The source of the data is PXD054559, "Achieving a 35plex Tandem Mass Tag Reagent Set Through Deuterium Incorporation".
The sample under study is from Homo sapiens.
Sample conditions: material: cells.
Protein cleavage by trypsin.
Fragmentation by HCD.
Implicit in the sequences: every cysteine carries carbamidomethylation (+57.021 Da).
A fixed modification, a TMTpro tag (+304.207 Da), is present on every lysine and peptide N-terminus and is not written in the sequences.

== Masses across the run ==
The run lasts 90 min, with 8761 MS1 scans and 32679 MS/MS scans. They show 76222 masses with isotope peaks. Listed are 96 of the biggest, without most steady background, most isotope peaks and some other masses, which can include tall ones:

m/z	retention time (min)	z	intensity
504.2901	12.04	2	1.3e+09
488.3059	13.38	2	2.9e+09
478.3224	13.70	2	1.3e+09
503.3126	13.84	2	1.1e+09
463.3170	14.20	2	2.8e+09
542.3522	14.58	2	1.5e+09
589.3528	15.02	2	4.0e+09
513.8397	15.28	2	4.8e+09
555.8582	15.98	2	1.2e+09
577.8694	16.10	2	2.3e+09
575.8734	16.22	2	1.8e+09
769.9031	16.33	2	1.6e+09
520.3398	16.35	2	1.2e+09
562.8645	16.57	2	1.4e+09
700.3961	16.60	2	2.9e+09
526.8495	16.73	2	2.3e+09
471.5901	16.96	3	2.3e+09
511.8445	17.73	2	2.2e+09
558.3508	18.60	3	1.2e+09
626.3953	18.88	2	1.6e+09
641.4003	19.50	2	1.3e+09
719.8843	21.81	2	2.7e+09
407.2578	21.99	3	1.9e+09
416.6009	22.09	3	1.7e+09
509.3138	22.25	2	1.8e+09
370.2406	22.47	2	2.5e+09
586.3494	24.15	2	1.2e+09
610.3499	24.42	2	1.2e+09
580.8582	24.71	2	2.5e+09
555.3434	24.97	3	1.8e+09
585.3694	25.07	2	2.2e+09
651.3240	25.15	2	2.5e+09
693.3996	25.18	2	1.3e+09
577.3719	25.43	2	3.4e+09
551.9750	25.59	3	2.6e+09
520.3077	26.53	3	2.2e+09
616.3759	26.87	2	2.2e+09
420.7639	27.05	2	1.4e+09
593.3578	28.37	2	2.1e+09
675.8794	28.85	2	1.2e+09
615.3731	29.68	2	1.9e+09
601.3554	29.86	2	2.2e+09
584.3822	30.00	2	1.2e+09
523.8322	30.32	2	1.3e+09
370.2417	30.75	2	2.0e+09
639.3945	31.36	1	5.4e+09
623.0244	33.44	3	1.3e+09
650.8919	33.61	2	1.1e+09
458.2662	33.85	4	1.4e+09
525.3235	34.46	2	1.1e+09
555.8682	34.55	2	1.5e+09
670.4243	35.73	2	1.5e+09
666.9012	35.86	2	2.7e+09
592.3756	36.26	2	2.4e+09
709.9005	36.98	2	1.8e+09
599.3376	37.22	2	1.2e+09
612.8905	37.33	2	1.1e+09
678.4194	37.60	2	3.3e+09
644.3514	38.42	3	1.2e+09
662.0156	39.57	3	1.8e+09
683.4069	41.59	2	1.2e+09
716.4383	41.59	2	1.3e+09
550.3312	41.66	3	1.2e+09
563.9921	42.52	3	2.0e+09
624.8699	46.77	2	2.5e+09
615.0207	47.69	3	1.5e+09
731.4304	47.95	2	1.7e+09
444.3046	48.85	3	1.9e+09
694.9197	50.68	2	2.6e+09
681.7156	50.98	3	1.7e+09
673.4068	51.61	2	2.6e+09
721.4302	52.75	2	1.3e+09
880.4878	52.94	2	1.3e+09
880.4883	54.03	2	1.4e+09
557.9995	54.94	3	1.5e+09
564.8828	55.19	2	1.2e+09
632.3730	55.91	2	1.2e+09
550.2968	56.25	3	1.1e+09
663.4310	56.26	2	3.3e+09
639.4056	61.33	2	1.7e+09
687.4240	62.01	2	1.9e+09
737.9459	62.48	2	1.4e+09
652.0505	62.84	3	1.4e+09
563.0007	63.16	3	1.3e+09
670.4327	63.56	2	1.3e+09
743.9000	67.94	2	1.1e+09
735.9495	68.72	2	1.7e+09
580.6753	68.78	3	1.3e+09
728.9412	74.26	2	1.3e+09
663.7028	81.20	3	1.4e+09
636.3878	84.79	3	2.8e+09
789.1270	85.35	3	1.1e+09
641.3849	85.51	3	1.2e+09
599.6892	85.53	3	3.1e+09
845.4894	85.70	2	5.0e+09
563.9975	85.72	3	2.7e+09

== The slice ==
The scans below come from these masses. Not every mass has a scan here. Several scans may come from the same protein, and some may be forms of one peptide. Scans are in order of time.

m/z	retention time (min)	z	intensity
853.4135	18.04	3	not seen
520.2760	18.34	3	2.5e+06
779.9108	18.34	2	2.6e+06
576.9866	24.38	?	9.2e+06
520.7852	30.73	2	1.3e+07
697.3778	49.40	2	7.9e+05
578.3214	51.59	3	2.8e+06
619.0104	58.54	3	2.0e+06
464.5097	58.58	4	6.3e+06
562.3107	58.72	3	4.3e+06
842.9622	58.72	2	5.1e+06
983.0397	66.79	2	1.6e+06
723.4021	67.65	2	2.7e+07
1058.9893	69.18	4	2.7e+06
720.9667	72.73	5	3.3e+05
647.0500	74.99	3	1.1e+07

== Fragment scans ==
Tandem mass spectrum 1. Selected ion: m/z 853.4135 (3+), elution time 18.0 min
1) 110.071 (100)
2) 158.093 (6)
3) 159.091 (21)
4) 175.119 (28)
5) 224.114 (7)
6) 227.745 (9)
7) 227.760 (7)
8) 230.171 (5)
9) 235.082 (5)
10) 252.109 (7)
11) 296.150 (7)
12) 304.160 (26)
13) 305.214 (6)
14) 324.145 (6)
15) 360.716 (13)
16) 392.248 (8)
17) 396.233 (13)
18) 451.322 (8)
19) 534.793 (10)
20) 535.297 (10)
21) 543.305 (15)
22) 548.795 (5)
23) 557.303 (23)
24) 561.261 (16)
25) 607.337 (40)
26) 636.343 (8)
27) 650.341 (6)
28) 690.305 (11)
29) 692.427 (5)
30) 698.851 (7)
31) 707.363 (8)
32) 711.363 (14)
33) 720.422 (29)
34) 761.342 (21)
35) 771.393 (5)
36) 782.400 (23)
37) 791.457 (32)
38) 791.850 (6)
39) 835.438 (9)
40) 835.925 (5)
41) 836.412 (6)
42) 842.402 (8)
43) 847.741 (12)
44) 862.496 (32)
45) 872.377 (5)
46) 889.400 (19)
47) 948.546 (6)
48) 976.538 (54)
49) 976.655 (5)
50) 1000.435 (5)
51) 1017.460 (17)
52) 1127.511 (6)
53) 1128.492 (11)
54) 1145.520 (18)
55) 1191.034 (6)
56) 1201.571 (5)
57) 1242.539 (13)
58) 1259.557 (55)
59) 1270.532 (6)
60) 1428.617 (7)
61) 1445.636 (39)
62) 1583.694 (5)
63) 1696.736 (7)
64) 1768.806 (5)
Assignments: 175.12 -> y1; 304.16 -> y2; 561.26 -> y4; 690.31 -> y5; 761.34 -> y6; 889.40 -> y7; 1017.46 -> y8; 1145.52 -> y9; 1259.56 -> y10; 1445.64 -> y11; 791.85 -> y12++; 1696.74 -> y13; 392.25 -> b1; 607.34 -> b3; 720.42 -> b4; 791.46 -> b5; 862.50 -> b6; 976.54 -> b7; 557.30 -> b8++; 650.34 -> b9++; 707.36 -> b10++; 771.39 -> b11++; 158.09 -> y1-NH3; 872.38 -> y7-NH3; 1000.44 -> y8-NH3; 1127.51 -> y9-H2O; 1128.49 -> y9-NH3; 1242.54 -> y10-NH3; 1428.62 -> y11-NH3; 548.80 -> b8-NH3++; 698.85 -> b10-NH3++; 692.43 -> a4; 948.55 -> a7; 847.74 -> precursor-NH3+++; 224.11 -> internal-NH-CO; 252.11 -> internal-NH; 296.15 -> internal-HW-CO; 324.15 -> internal-HW; 110.07 -> H immonium; 159.09 -> W immonium; 305.21 -> tag ion
Potential peptides:
1. SSQLAANHWNQQQAEQEER (confident)
Protein: Regulator of nonsense transcripts 2 (UPF2, Q9HAU5)

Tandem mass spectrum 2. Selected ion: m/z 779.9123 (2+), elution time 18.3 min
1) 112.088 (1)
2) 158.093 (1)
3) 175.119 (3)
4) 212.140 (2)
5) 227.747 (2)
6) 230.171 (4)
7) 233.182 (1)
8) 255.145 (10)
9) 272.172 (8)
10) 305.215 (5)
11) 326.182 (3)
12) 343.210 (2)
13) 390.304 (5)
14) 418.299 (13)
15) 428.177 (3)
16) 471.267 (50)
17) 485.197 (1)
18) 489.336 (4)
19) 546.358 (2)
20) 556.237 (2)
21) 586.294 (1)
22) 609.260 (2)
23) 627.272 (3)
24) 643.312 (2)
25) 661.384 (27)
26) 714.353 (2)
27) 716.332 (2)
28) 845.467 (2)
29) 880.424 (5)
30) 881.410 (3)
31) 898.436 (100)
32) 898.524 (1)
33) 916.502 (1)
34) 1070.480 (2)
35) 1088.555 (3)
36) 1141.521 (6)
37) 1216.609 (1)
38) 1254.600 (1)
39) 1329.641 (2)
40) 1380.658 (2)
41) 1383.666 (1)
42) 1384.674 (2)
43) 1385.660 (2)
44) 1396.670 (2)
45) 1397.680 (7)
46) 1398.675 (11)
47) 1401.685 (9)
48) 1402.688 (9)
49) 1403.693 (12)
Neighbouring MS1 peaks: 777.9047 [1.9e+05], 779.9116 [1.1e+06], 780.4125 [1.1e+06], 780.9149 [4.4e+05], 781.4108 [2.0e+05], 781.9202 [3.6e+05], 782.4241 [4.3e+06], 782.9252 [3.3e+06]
Assignments: 175.12 -> y1; 272.17 -> y2; 343.21 -> y3; 471.27 -> y5; 586.29 -> y6; 643.31 -> y7; 714.35 -> y8; 898.44 -> y10; 1070.48 -> y12; 1141.52 -> y13; 418.30 -> b1; 489.34 -> b2; 546.36 -> b3; 661.38 -> b4; 845.47 -> b6; 916.50 -> b7; 1088.56 -> b9; 1216.61 -> b11; 158.09 -> y1-NH3; 255.15 -> y2-NH3; 326.18 -> y3-NH3; 880.42 -> y10-H2O; 881.41 -> y10-NH3; 390.30 -> a1; 428.18 -> internal-PSAGD; 485.20 -> internal-PSAGDG; 112.09 -> R-NH3 immonium; 305.22 -> tag ion
Potential peptides:
1. LAGDPSAGDGAAPR (confident)
Protein: Chronophin (PDXP, Q96GD0)

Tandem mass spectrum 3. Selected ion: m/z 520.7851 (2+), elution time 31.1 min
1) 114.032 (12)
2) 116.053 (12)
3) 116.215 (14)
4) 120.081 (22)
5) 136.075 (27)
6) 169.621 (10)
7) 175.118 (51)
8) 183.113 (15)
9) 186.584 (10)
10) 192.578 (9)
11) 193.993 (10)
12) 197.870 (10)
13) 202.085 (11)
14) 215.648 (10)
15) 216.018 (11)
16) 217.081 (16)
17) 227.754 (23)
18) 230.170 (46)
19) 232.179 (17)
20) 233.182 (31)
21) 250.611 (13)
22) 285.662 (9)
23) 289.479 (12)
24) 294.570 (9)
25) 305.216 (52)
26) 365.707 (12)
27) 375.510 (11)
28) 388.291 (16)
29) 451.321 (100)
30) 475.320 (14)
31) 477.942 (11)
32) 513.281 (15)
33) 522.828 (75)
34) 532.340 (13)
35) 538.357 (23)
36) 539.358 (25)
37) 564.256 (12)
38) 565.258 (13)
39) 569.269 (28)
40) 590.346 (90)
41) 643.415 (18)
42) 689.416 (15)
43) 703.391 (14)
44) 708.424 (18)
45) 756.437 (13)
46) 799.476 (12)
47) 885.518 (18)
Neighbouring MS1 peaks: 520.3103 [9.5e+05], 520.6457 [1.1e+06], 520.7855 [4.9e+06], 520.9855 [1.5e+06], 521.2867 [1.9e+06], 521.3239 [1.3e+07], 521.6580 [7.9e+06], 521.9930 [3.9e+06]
Assignments: none made
Potential peptides: no peptide assigned

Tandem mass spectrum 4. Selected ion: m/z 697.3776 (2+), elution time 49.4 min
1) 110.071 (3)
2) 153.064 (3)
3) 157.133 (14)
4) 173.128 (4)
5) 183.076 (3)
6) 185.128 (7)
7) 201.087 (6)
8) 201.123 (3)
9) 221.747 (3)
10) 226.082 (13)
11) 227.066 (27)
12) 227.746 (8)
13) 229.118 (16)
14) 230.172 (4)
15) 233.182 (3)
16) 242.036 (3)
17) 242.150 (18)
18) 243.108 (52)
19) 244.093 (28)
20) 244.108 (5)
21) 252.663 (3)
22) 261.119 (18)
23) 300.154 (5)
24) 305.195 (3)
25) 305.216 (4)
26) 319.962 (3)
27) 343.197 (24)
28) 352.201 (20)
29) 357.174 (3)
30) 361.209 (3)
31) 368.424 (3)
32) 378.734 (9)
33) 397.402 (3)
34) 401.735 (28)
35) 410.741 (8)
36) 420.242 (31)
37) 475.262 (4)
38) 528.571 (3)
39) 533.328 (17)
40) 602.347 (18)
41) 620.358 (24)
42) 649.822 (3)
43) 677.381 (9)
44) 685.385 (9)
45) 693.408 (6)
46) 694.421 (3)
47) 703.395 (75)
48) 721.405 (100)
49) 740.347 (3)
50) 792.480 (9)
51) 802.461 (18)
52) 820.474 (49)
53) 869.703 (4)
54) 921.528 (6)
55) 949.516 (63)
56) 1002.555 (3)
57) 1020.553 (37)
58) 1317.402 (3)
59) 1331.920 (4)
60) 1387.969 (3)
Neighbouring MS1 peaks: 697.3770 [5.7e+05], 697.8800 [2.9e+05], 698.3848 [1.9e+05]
Assignments: 261.12 -> y2; 420.24 -> b1; 533.33 -> b2; 620.36 -> b3; 721.41 -> b4; 820.47 -> b5; 949.52 -> b6; 1020.55 -> b7; 243.11 -> y2-H2O; 244.09 -> y2-NH3; 357.17 -> y3-NH3; 602.35 -> b3-H2O; 703.40 -> b4-H2O; 802.46 -> b5-H2O; 693.41 -> a4; 792.48 -> a5; 157.13 -> internal-AL-CO; 173.13 -> internal-LS-CO; 183.08 -> internal-EA-H2O; 185.13 -> internal-AL; 201.09 -> internal-EA; 201.12 -> internal-LS; 229.12 -> internal-VE; 242.15 -> internal-LQ; 300.15 -> internal-VEA; 305.22 -> tag ion
Potential peptides:
1. DLSTVEALQN (confident)
Protein: Acidic leucine-rich nuclear phosphoprotein 32 family member E (ANP32E, Q9BTT0)

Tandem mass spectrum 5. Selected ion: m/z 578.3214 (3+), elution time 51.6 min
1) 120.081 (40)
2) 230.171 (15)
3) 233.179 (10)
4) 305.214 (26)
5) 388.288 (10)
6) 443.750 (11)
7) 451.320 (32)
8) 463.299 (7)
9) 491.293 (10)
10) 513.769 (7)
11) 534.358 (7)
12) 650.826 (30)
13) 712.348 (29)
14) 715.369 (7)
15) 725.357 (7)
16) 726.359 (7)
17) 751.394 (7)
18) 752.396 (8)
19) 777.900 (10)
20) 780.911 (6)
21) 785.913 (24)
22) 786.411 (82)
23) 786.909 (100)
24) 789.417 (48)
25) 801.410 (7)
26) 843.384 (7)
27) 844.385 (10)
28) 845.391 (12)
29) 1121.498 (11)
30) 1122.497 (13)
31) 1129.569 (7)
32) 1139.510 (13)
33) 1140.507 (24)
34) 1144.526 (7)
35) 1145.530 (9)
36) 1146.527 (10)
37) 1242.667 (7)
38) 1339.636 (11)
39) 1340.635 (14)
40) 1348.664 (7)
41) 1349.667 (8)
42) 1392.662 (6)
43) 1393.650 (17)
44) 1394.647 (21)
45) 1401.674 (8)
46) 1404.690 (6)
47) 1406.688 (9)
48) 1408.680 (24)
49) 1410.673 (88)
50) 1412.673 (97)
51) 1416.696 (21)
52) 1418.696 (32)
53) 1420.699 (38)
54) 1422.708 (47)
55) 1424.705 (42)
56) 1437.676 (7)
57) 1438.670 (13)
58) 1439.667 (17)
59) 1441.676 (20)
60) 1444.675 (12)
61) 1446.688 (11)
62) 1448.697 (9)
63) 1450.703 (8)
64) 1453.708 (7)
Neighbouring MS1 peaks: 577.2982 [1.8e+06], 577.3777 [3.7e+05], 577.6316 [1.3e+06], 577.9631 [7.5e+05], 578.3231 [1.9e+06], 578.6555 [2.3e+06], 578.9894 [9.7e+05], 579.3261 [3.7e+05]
Assignments: 451.32 -> y1; 443.75 -> y5++; 1129.57 -> y7; 1242.67 -> y8; 491.29 -> b1; 463.30 -> a1; 305.21 -> tag ion
Potential peptides:
1. WLNENYTGK (fairly confident)
Protein: Hormonally up-regulated neu tumor-associated kinase (HUNK, P57058)

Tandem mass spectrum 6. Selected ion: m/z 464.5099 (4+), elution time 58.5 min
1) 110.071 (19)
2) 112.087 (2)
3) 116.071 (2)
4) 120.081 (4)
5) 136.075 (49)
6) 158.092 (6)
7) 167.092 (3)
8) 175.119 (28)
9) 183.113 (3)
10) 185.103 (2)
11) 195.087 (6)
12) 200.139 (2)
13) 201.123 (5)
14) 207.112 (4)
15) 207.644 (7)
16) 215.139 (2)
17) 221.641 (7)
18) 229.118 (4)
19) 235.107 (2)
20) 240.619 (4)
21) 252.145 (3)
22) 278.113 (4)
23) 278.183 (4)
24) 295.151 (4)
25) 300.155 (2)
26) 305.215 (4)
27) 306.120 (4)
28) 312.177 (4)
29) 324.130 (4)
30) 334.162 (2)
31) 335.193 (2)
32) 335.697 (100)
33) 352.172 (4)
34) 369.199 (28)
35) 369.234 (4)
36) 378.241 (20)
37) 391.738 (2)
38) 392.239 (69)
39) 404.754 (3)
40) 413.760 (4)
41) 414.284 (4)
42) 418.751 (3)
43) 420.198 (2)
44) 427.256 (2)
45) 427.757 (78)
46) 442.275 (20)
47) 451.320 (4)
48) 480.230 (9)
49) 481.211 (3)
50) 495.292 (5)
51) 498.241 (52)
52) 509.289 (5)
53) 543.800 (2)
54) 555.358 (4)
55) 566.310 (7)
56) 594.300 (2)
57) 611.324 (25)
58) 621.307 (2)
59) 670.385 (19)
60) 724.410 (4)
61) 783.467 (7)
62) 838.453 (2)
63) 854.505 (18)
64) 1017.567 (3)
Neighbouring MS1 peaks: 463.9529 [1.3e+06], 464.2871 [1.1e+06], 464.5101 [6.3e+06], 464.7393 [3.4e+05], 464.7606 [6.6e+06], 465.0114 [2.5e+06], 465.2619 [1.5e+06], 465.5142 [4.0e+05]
Assignments: 175.12 -> y1; 312.18 -> y2; 369.20 -> y3; 185.10 -> y3++; 498.24 -> y4; 611.32 -> y5; 724.41 -> y6; 838.45 -> y7; 442.28 -> b1; 221.64 -> b1++; 555.36 -> b2; 278.18 -> b2++; 670.39 -> b3; 335.70 -> b3++; 783.47 -> b4; 392.24 -> b4++; 854.51 -> b5; 427.76 -> b5++; 1017.57 -> b6; 509.29 -> b6++; 566.31 -> b7++; 158.09 -> y1-NH3; 295.15 -> y2-NH3; 352.17 -> y3-NH3; 480.23 -> y4-H2O; 481.21 -> y4-NH3; 240.62 -> y4-H2O++; 594.30 -> y5-NH3; 418.75 -> b5-H2O++; 414.28 -> a1; 167.09 -> internal-GH-CO; 195.09 -> internal-GH; 201.12 -> internal-LD-CO; 207.11 -> internal-AY-CO; 229.12 -> internal-LD; 235.11 -> internal-AY; 278.11 -> internal-YN; 300.16 -> internal-DLA; 306.12 -> internal-EGH-H2O; 324.13 -> internal-EGH; 110.07 -> H immonium; 112.09 -> R-NH3 immonium; 136.08 -> Y immonium; 305.22 -> tag ion
Potential peptides:
1. HLDLAYNLLEGHR (confident)
Protein: Serine/threonine-protein kinase 11-interacting protein (STK11IP, Q8N1F8)

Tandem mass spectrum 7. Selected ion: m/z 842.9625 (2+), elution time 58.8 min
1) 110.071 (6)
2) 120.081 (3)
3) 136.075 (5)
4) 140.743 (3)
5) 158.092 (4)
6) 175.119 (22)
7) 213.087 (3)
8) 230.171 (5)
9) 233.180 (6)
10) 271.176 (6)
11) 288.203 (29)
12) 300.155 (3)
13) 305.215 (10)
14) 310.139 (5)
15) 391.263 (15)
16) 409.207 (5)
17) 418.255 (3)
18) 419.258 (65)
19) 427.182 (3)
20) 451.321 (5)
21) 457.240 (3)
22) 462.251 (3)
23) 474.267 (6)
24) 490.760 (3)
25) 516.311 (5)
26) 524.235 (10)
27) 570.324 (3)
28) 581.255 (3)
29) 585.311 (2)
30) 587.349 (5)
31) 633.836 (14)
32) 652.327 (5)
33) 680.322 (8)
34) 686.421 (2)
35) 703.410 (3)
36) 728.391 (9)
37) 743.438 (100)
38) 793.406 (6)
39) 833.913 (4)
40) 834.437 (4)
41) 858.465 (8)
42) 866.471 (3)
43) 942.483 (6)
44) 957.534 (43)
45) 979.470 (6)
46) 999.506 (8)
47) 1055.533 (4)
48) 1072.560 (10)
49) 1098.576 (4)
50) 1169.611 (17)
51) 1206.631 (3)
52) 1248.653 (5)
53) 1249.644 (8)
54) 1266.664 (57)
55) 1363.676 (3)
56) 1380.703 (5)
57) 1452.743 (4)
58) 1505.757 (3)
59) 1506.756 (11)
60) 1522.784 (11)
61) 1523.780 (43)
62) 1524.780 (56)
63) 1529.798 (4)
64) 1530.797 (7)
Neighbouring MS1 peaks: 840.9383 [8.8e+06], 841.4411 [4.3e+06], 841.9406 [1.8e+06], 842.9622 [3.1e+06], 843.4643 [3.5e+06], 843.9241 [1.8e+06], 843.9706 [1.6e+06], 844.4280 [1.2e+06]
Assignments: 175.12 -> y1; 288.20 -> y2; 474.27 -> y4; 587.35 -> y5; 686.42 -> y6; 743.44 -> y7; 858.47 -> y8; 957.53 -> y9; 1072.56 -> y10; 1169.61 -> y11; 585.31 -> y11++; 1266.66 -> y12; 633.84 -> y12++; 419.26 -> b1; 516.31 -> b2; 728.39 -> b4; 942.48 -> b6; 999.51 -> b7; 1098.58 -> b8; 158.09 -> y1-NH3; 271.18 -> y2-NH3; 457.24 -> y4-NH3; 570.32 -> y5-NH3; 1055.53 -> y10-NH3; 1248.65 -> y12-H2O; 1249.64 -> y12-NH3; 1380.70 -> b11-NH3; 391.26 -> a1; 213.09 -> internal-PD; 300.16 -> internal-IGE; 310.14 -> internal-PPD; 409.21 -> internal-PPDV; 427.18 -> internal-PDVD; 524.24 -> internal-PPDVD; 581.26 -> internal-PPDVDG; 305.22 -> tag ion
Potential peptides:
1. NPPDVDGVIGEIR (confident)
Protein: Myelin protein zero-like protein 2 (MPZL2, O60487)

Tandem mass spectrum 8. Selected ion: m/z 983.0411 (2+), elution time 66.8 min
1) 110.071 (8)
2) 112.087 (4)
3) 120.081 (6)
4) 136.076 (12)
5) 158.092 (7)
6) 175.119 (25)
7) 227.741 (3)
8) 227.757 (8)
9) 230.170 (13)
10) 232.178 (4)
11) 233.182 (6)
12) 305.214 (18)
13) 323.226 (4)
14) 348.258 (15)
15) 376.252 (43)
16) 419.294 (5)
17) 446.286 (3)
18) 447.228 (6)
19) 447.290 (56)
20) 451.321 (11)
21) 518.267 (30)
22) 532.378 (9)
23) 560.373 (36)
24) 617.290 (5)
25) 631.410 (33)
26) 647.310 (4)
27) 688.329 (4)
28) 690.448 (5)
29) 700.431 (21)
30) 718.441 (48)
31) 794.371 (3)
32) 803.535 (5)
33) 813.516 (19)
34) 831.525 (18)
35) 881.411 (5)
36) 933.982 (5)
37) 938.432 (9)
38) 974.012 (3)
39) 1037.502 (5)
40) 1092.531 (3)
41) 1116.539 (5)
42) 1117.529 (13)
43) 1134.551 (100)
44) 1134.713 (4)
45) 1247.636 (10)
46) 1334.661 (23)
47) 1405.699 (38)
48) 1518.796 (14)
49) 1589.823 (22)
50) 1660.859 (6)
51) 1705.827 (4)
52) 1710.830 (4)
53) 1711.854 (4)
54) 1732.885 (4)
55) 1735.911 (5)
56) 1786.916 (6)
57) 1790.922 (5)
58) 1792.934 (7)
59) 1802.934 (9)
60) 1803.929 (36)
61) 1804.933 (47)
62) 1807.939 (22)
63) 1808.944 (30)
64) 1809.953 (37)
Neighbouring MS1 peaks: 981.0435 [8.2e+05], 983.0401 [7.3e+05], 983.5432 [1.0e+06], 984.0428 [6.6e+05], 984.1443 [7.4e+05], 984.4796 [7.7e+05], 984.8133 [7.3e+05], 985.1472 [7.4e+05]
Assignments: 175.12 -> y1; 447.23 -> y5; 518.27 -> y6; 647.31 -> y7; 794.37 -> y8; 881.41 -> y9; 938.43 -> y10; 1037.50 -> y11; 1134.55 -> y12; 1247.64 -> y13; 1334.66 -> y14; 1405.70 -> y15; 1518.80 -> y16; 1589.82 -> y17; 376.25 -> b1; 447.29 -> b2; 560.37 -> b3; 631.41 -> b4; 718.44 -> b5; 831.53 -> b6; 158.09 -> y1-NH3; 1116.54 -> y12-H2O; 1117.53 -> y12-NH3; 700.43 -> b5-H2O; 813.52 -> b6-H2O; 348.26 -> a1; 419.29 -> a2; 532.38 -> a3; 690.45 -> a5; 803.54 -> a6; 617.29 -> internal-PVGSFE; 112.09 -> R-NH3 immonium; 120.08 -> F immonium; 305.21 -> tag ion
Potential peptides:
1. AAIASIPVGSFEAGASGR (confident)
Protein: Protein capicua homolog (CIC, Q96RK0)

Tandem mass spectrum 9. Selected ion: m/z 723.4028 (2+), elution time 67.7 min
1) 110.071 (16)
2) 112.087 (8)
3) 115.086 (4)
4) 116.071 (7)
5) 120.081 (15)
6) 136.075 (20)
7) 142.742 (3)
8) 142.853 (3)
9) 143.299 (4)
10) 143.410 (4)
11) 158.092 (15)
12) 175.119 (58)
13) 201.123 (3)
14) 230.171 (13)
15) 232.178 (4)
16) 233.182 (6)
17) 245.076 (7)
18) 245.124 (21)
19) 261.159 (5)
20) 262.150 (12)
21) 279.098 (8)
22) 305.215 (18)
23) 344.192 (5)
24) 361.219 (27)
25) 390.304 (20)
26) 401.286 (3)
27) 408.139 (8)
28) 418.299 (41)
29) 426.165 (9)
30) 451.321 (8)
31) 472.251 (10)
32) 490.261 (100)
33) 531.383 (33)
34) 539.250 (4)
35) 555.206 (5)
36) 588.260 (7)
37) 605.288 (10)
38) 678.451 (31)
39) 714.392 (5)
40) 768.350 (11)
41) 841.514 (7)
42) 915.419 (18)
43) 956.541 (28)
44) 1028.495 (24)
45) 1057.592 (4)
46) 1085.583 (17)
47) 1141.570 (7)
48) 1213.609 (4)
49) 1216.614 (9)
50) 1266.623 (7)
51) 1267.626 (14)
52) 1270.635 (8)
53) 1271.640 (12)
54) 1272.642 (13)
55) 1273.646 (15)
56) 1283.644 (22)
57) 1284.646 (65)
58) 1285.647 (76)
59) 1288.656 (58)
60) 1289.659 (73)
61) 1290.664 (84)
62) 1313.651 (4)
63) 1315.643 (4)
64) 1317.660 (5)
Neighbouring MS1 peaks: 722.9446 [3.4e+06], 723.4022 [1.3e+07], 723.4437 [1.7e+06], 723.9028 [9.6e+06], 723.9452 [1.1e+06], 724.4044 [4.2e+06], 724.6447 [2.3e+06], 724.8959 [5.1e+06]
Assignments: 175.12 -> y1; 262.15 -> y2; 361.22 -> y3; 490.26 -> y4; 605.29 -> y5; 768.35 -> y6; 915.42 -> y7; 1028.50 -> y8; 418.30 -> b1; 531.38 -> b2; 678.45 -> b3; 841.51 -> b4; 956.54 -> b5; 1085.58 -> b6; 158.09 -> y1-NH3; 245.12 -> y2-NH3; 344.19 -> y3-NH3; 472.25 -> y4-H2O; 588.26 -> y5-NH3; 390.30 -> a1; 1057.59 -> a6; 714.39 -> precursor-H2O++; 245.08 -> internal-DE; 261.16 -> internal-LF; 279.10 -> internal-YD; 408.14 -> internal-YDE; 426.17 -> internal-FYD; 539.25 -> internal-LFYD; 555.21 -> internal-FYDE; 112.09 -> R-NH3 immonium; 120.08 -> F immonium; 136.08 -> Y immonium; 305.22 -> tag ion
Potential peptides:
1. LLFYDEVSR (confident)
Protein: Serine/threonine-protein kinase 11-interacting protein (STK11IP, Q8N1F8)

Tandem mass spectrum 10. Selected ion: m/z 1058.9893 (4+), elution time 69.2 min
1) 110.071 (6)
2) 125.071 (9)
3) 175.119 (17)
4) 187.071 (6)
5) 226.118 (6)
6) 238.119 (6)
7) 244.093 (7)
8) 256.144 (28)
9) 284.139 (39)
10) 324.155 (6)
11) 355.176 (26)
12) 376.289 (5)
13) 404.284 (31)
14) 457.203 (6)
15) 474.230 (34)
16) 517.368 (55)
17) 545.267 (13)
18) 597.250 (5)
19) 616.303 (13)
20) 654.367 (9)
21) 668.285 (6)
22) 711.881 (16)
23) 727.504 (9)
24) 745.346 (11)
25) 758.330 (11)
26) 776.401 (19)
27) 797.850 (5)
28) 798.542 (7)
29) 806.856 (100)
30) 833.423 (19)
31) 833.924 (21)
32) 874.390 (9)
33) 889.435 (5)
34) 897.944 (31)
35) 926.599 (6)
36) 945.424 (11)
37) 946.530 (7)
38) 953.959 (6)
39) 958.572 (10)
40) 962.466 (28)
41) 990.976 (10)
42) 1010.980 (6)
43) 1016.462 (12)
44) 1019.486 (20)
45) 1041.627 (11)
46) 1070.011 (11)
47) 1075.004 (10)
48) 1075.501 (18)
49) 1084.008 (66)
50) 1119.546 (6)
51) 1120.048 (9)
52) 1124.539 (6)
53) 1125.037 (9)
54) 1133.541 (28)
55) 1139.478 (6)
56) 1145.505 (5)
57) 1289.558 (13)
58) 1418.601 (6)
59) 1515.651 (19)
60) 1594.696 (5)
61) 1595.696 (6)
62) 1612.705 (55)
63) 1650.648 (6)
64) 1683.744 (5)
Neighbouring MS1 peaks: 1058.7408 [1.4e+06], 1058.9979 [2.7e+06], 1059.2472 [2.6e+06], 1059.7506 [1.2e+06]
Assignments: 175.12 -> y1; 474.23 -> y4; 545.27 -> y5; 616.30 -> y6; 745.35 -> y7; 874.39 -> y8; 945.42 -> y9; 1016.46 -> y10; 1145.51 -> y11; 1289.56 -> y13; 1418.60 -> y14; 1515.65 -> y15; 758.33 -> y15++; 1612.71 -> y16; 806.86 -> y16++; 1683.74 -> y17; 404.28 -> b1; 517.37 -> b2; 727.50 -> b4; 798.54 -> b5; 926.60 -> b6; 1041.63 -> b7; 654.37 -> b9++; 711.88 -> b10++; 776.40 -> b11++; 833.42 -> b12++; 897.94 -> b13++; 962.47 -> b14++; 990.98 -> b15++; 1019.49 -> b16++; 1084.01 -> b17++; 1133.54 -> b18++; 457.20 -> y4-NH3; 1594.70 -> y16-H2O; 797.85 -> y16-H2O++; 889.44 -> b13-NH3++; 953.96 -> b14-NH3++; 1010.98 -> b16-NH3++; 1075.00 -> b17-H2O++; 1075.50 -> b17-NH3++; 1124.54 -> b18-H2O++; 1125.04 -> b18-NH3++; 376.29 -> a1; 187.07 -> internal-EG; 244.09 -> internal-QD; 256.14 -> internal-PW-CO; 284.14 -> internal-PW; 324.16 -> internal-PPE; 355.18 -> internal-PWA; 597.25 -> internal-PPEGSE; 110.07 -> H immonium; 833.92 -> b12++ M+1; 1595.70 -> y16-H2O M+1
Potential peptides:
1. VIPLAQDHEDENEEGGEVPWAPPEGSEAAEEAAPSDR with an M+1 precursor (confident)
Protein: Kinesin-like protein KIF1C (KIF1C, O43896)

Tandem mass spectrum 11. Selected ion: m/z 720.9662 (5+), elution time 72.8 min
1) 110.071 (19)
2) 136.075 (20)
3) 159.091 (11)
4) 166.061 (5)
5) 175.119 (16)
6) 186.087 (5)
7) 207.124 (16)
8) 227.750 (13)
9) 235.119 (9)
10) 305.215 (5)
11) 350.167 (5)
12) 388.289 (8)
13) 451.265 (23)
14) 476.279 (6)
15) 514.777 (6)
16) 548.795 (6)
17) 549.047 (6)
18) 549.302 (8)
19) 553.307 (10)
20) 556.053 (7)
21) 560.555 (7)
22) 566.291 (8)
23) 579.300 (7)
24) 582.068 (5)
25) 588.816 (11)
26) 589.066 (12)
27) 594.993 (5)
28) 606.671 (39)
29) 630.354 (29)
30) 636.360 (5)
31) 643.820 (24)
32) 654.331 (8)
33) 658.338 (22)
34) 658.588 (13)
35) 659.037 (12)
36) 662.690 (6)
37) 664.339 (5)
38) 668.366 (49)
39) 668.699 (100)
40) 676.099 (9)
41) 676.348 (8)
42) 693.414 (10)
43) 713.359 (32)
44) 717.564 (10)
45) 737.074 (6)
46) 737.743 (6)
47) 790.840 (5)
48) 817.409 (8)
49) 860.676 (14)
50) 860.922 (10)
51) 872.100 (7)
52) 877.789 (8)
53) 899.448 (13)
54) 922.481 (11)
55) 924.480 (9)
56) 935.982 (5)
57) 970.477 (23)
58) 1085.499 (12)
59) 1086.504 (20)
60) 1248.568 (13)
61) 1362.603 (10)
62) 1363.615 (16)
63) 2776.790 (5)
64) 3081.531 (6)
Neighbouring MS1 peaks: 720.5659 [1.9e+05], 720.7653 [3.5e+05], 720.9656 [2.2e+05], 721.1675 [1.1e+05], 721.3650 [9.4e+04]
Assignments: 175.12 -> y1; 451.27 -> y3; 566.29 -> y4; 713.36 -> y5; 899.45 -> y6; 970.48 -> y7; 1085.50 -> y8; 1248.57 -> y9; 1362.60 -> y10; 514.78 -> b5++; 579.30 -> b6++; 643.82 -> b7++; 606.67 -> b9+++; 630.35 -> b10+++; 668.37 -> b11+++; 186.09 -> internal-AN; 207.12 -> internal-PH-CO; 235.12 -> internal-PH; 110.07 -> H immonium; 136.08 -> Y immonium; 159.09 -> W immonium; 305.22 -> tag ion; 668.70 -> b11+++ M+1; 1086.50 -> y8 M+1; 1363.62 -> y10 M+1
Potential peptides:
1. RFQYEEEVKANPHNYDAWFDYLR with an M+2 precursor (leaning)
2. RFQYEEEVKAN[+0.9840]PHNYDAWFDYLR with an M+1 precursor (doubtful)
3. RFQYEEEVKANPHN[+0.9840]YDAWFDYLR with an M+1 precursor (doubtful)
A deamidated peptide is hard to tell from a heavier isotope of the unmodified one.
Protein: Crooked neck-like protein 1 (CRNKL1, Q9BZJ0)

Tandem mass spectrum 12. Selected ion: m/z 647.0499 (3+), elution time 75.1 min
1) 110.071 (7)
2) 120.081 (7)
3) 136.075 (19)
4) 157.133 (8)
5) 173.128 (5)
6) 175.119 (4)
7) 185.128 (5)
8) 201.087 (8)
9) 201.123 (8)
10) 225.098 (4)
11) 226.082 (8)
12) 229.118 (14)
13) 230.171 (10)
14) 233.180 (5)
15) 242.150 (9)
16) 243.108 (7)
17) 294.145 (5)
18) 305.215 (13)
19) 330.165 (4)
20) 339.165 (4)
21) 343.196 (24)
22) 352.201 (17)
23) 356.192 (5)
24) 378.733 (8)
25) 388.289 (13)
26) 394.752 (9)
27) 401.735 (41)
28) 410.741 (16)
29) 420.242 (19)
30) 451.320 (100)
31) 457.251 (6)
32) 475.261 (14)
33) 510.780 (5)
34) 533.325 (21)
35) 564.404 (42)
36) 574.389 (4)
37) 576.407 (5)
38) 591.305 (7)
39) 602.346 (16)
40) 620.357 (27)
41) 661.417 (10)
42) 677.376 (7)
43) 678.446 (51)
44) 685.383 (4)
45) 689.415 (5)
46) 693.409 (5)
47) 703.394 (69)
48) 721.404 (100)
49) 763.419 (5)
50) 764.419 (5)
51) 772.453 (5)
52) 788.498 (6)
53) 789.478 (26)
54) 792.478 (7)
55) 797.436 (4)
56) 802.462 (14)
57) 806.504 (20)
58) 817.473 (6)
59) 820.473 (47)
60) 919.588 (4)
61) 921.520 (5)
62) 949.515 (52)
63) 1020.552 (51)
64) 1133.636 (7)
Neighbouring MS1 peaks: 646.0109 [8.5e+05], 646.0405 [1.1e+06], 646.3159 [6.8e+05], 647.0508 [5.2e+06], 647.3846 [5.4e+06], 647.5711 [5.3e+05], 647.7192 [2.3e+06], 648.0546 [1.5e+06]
Relative to scan 4, this peptide measures about 545.39 Da heavier. Recurring here: that scan's b1, b2, b3, b4, b5, b6 and b7. Shifted by that mass: scan 4's y2 to 806.50 (y4 here).
Assignments: 451.32 -> y1; 564.40 -> y2; 678.45 -> y3; 806.50 -> y4; 919.59 -> y5; 420.24 -> b1; 533.33 -> b2; 620.36 -> b3; 721.40 -> b4; 820.47 -> b5; 949.52 -> b6; 1020.55 -> b7; 1133.64 -> b8; 661.42 -> y3-NH3; 788.50 -> y4-H2O; 789.48 -> y4-NH3; 602.35 -> b3-H2O; 703.39 -> b4-H2O; 802.46 -> b5-H2O; 693.41 -> a4; 792.48 -> a5; 921.52 -> a6; 157.13 -> internal-AL-CO; 173.13 -> internal-LS-CO; 185.13 -> internal-AL; 201.09 -> internal-EA; 201.12 -> internal-LS; 229.12 -> internal-VE; 242.15 -> internal-LQ; 243.11 -> internal-QN; 330.17 -> internal-TVE; 356.19 -> internal-LQN; 305.22 -> tag ion
Potential peptides:
1. DLSTVEALQNLK (confident)
Protein: Acidic leucine-rich nuclear phosphoprotein 32 family member E (ANP32E, Q9BTT0)

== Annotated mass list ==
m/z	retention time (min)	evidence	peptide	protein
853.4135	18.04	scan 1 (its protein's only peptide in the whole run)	SSQLAANHWNQQQAEQEER	UPF2 (rests on one peptide)
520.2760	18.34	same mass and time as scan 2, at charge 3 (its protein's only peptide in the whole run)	LAGDPSAGDGAAPR	PDXP (rests on one peptide)
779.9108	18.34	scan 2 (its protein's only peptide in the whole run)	LAGDPSAGDGAAPR	PDXP (rests on one peptide)
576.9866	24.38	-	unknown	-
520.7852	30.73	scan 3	unknown	-
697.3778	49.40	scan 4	DLSTVEALQN	ANP32E
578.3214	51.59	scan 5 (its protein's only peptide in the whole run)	WLNENYTGK	HUNK (rests on one peptide)
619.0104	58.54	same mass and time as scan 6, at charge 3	HLDLAYNLLEGHR	STK11IP
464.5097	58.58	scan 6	HLDLAYNLLEGHR	STK11IP
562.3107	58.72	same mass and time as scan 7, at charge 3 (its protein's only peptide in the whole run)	NPPDVDGVIGEIR	MPZL2 (rests on one peptide)
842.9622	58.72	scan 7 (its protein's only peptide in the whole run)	NPPDVDGVIGEIR	MPZL2 (rests on one peptide)
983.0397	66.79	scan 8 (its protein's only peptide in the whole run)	AAIASIPVGSFEAGASGR	CIC (rests on one peptide)
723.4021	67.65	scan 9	LLFYDEVSR	STK11IP
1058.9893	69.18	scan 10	VIPLAQDHEDENEEGGEVPWAPPEGSEAAEEAAPSDR with an M+1 precursor	KIF1C
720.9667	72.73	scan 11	RFQYEEEVKANPHNYDAWFDYLR with an M+2 precursor (uncertain)	CRNKL1
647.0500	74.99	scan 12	DLSTVEALQNLK	ANP32E

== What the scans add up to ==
- Scans 4 and 12: 2 peptides of Acidic leucine-rich nuclear phosphoprotein 32 family member E (ANP32E, Q9BTT0). These scans cover residues 102-113 of its 268 residues.
- Scans 6 and 9: 2 peptides of Serine/threonine-protein kinase 11-interacting protein (STK11IP, Q8N1F8). These scans cover residues 258-270 and 1034-1042 of its 1088 residues.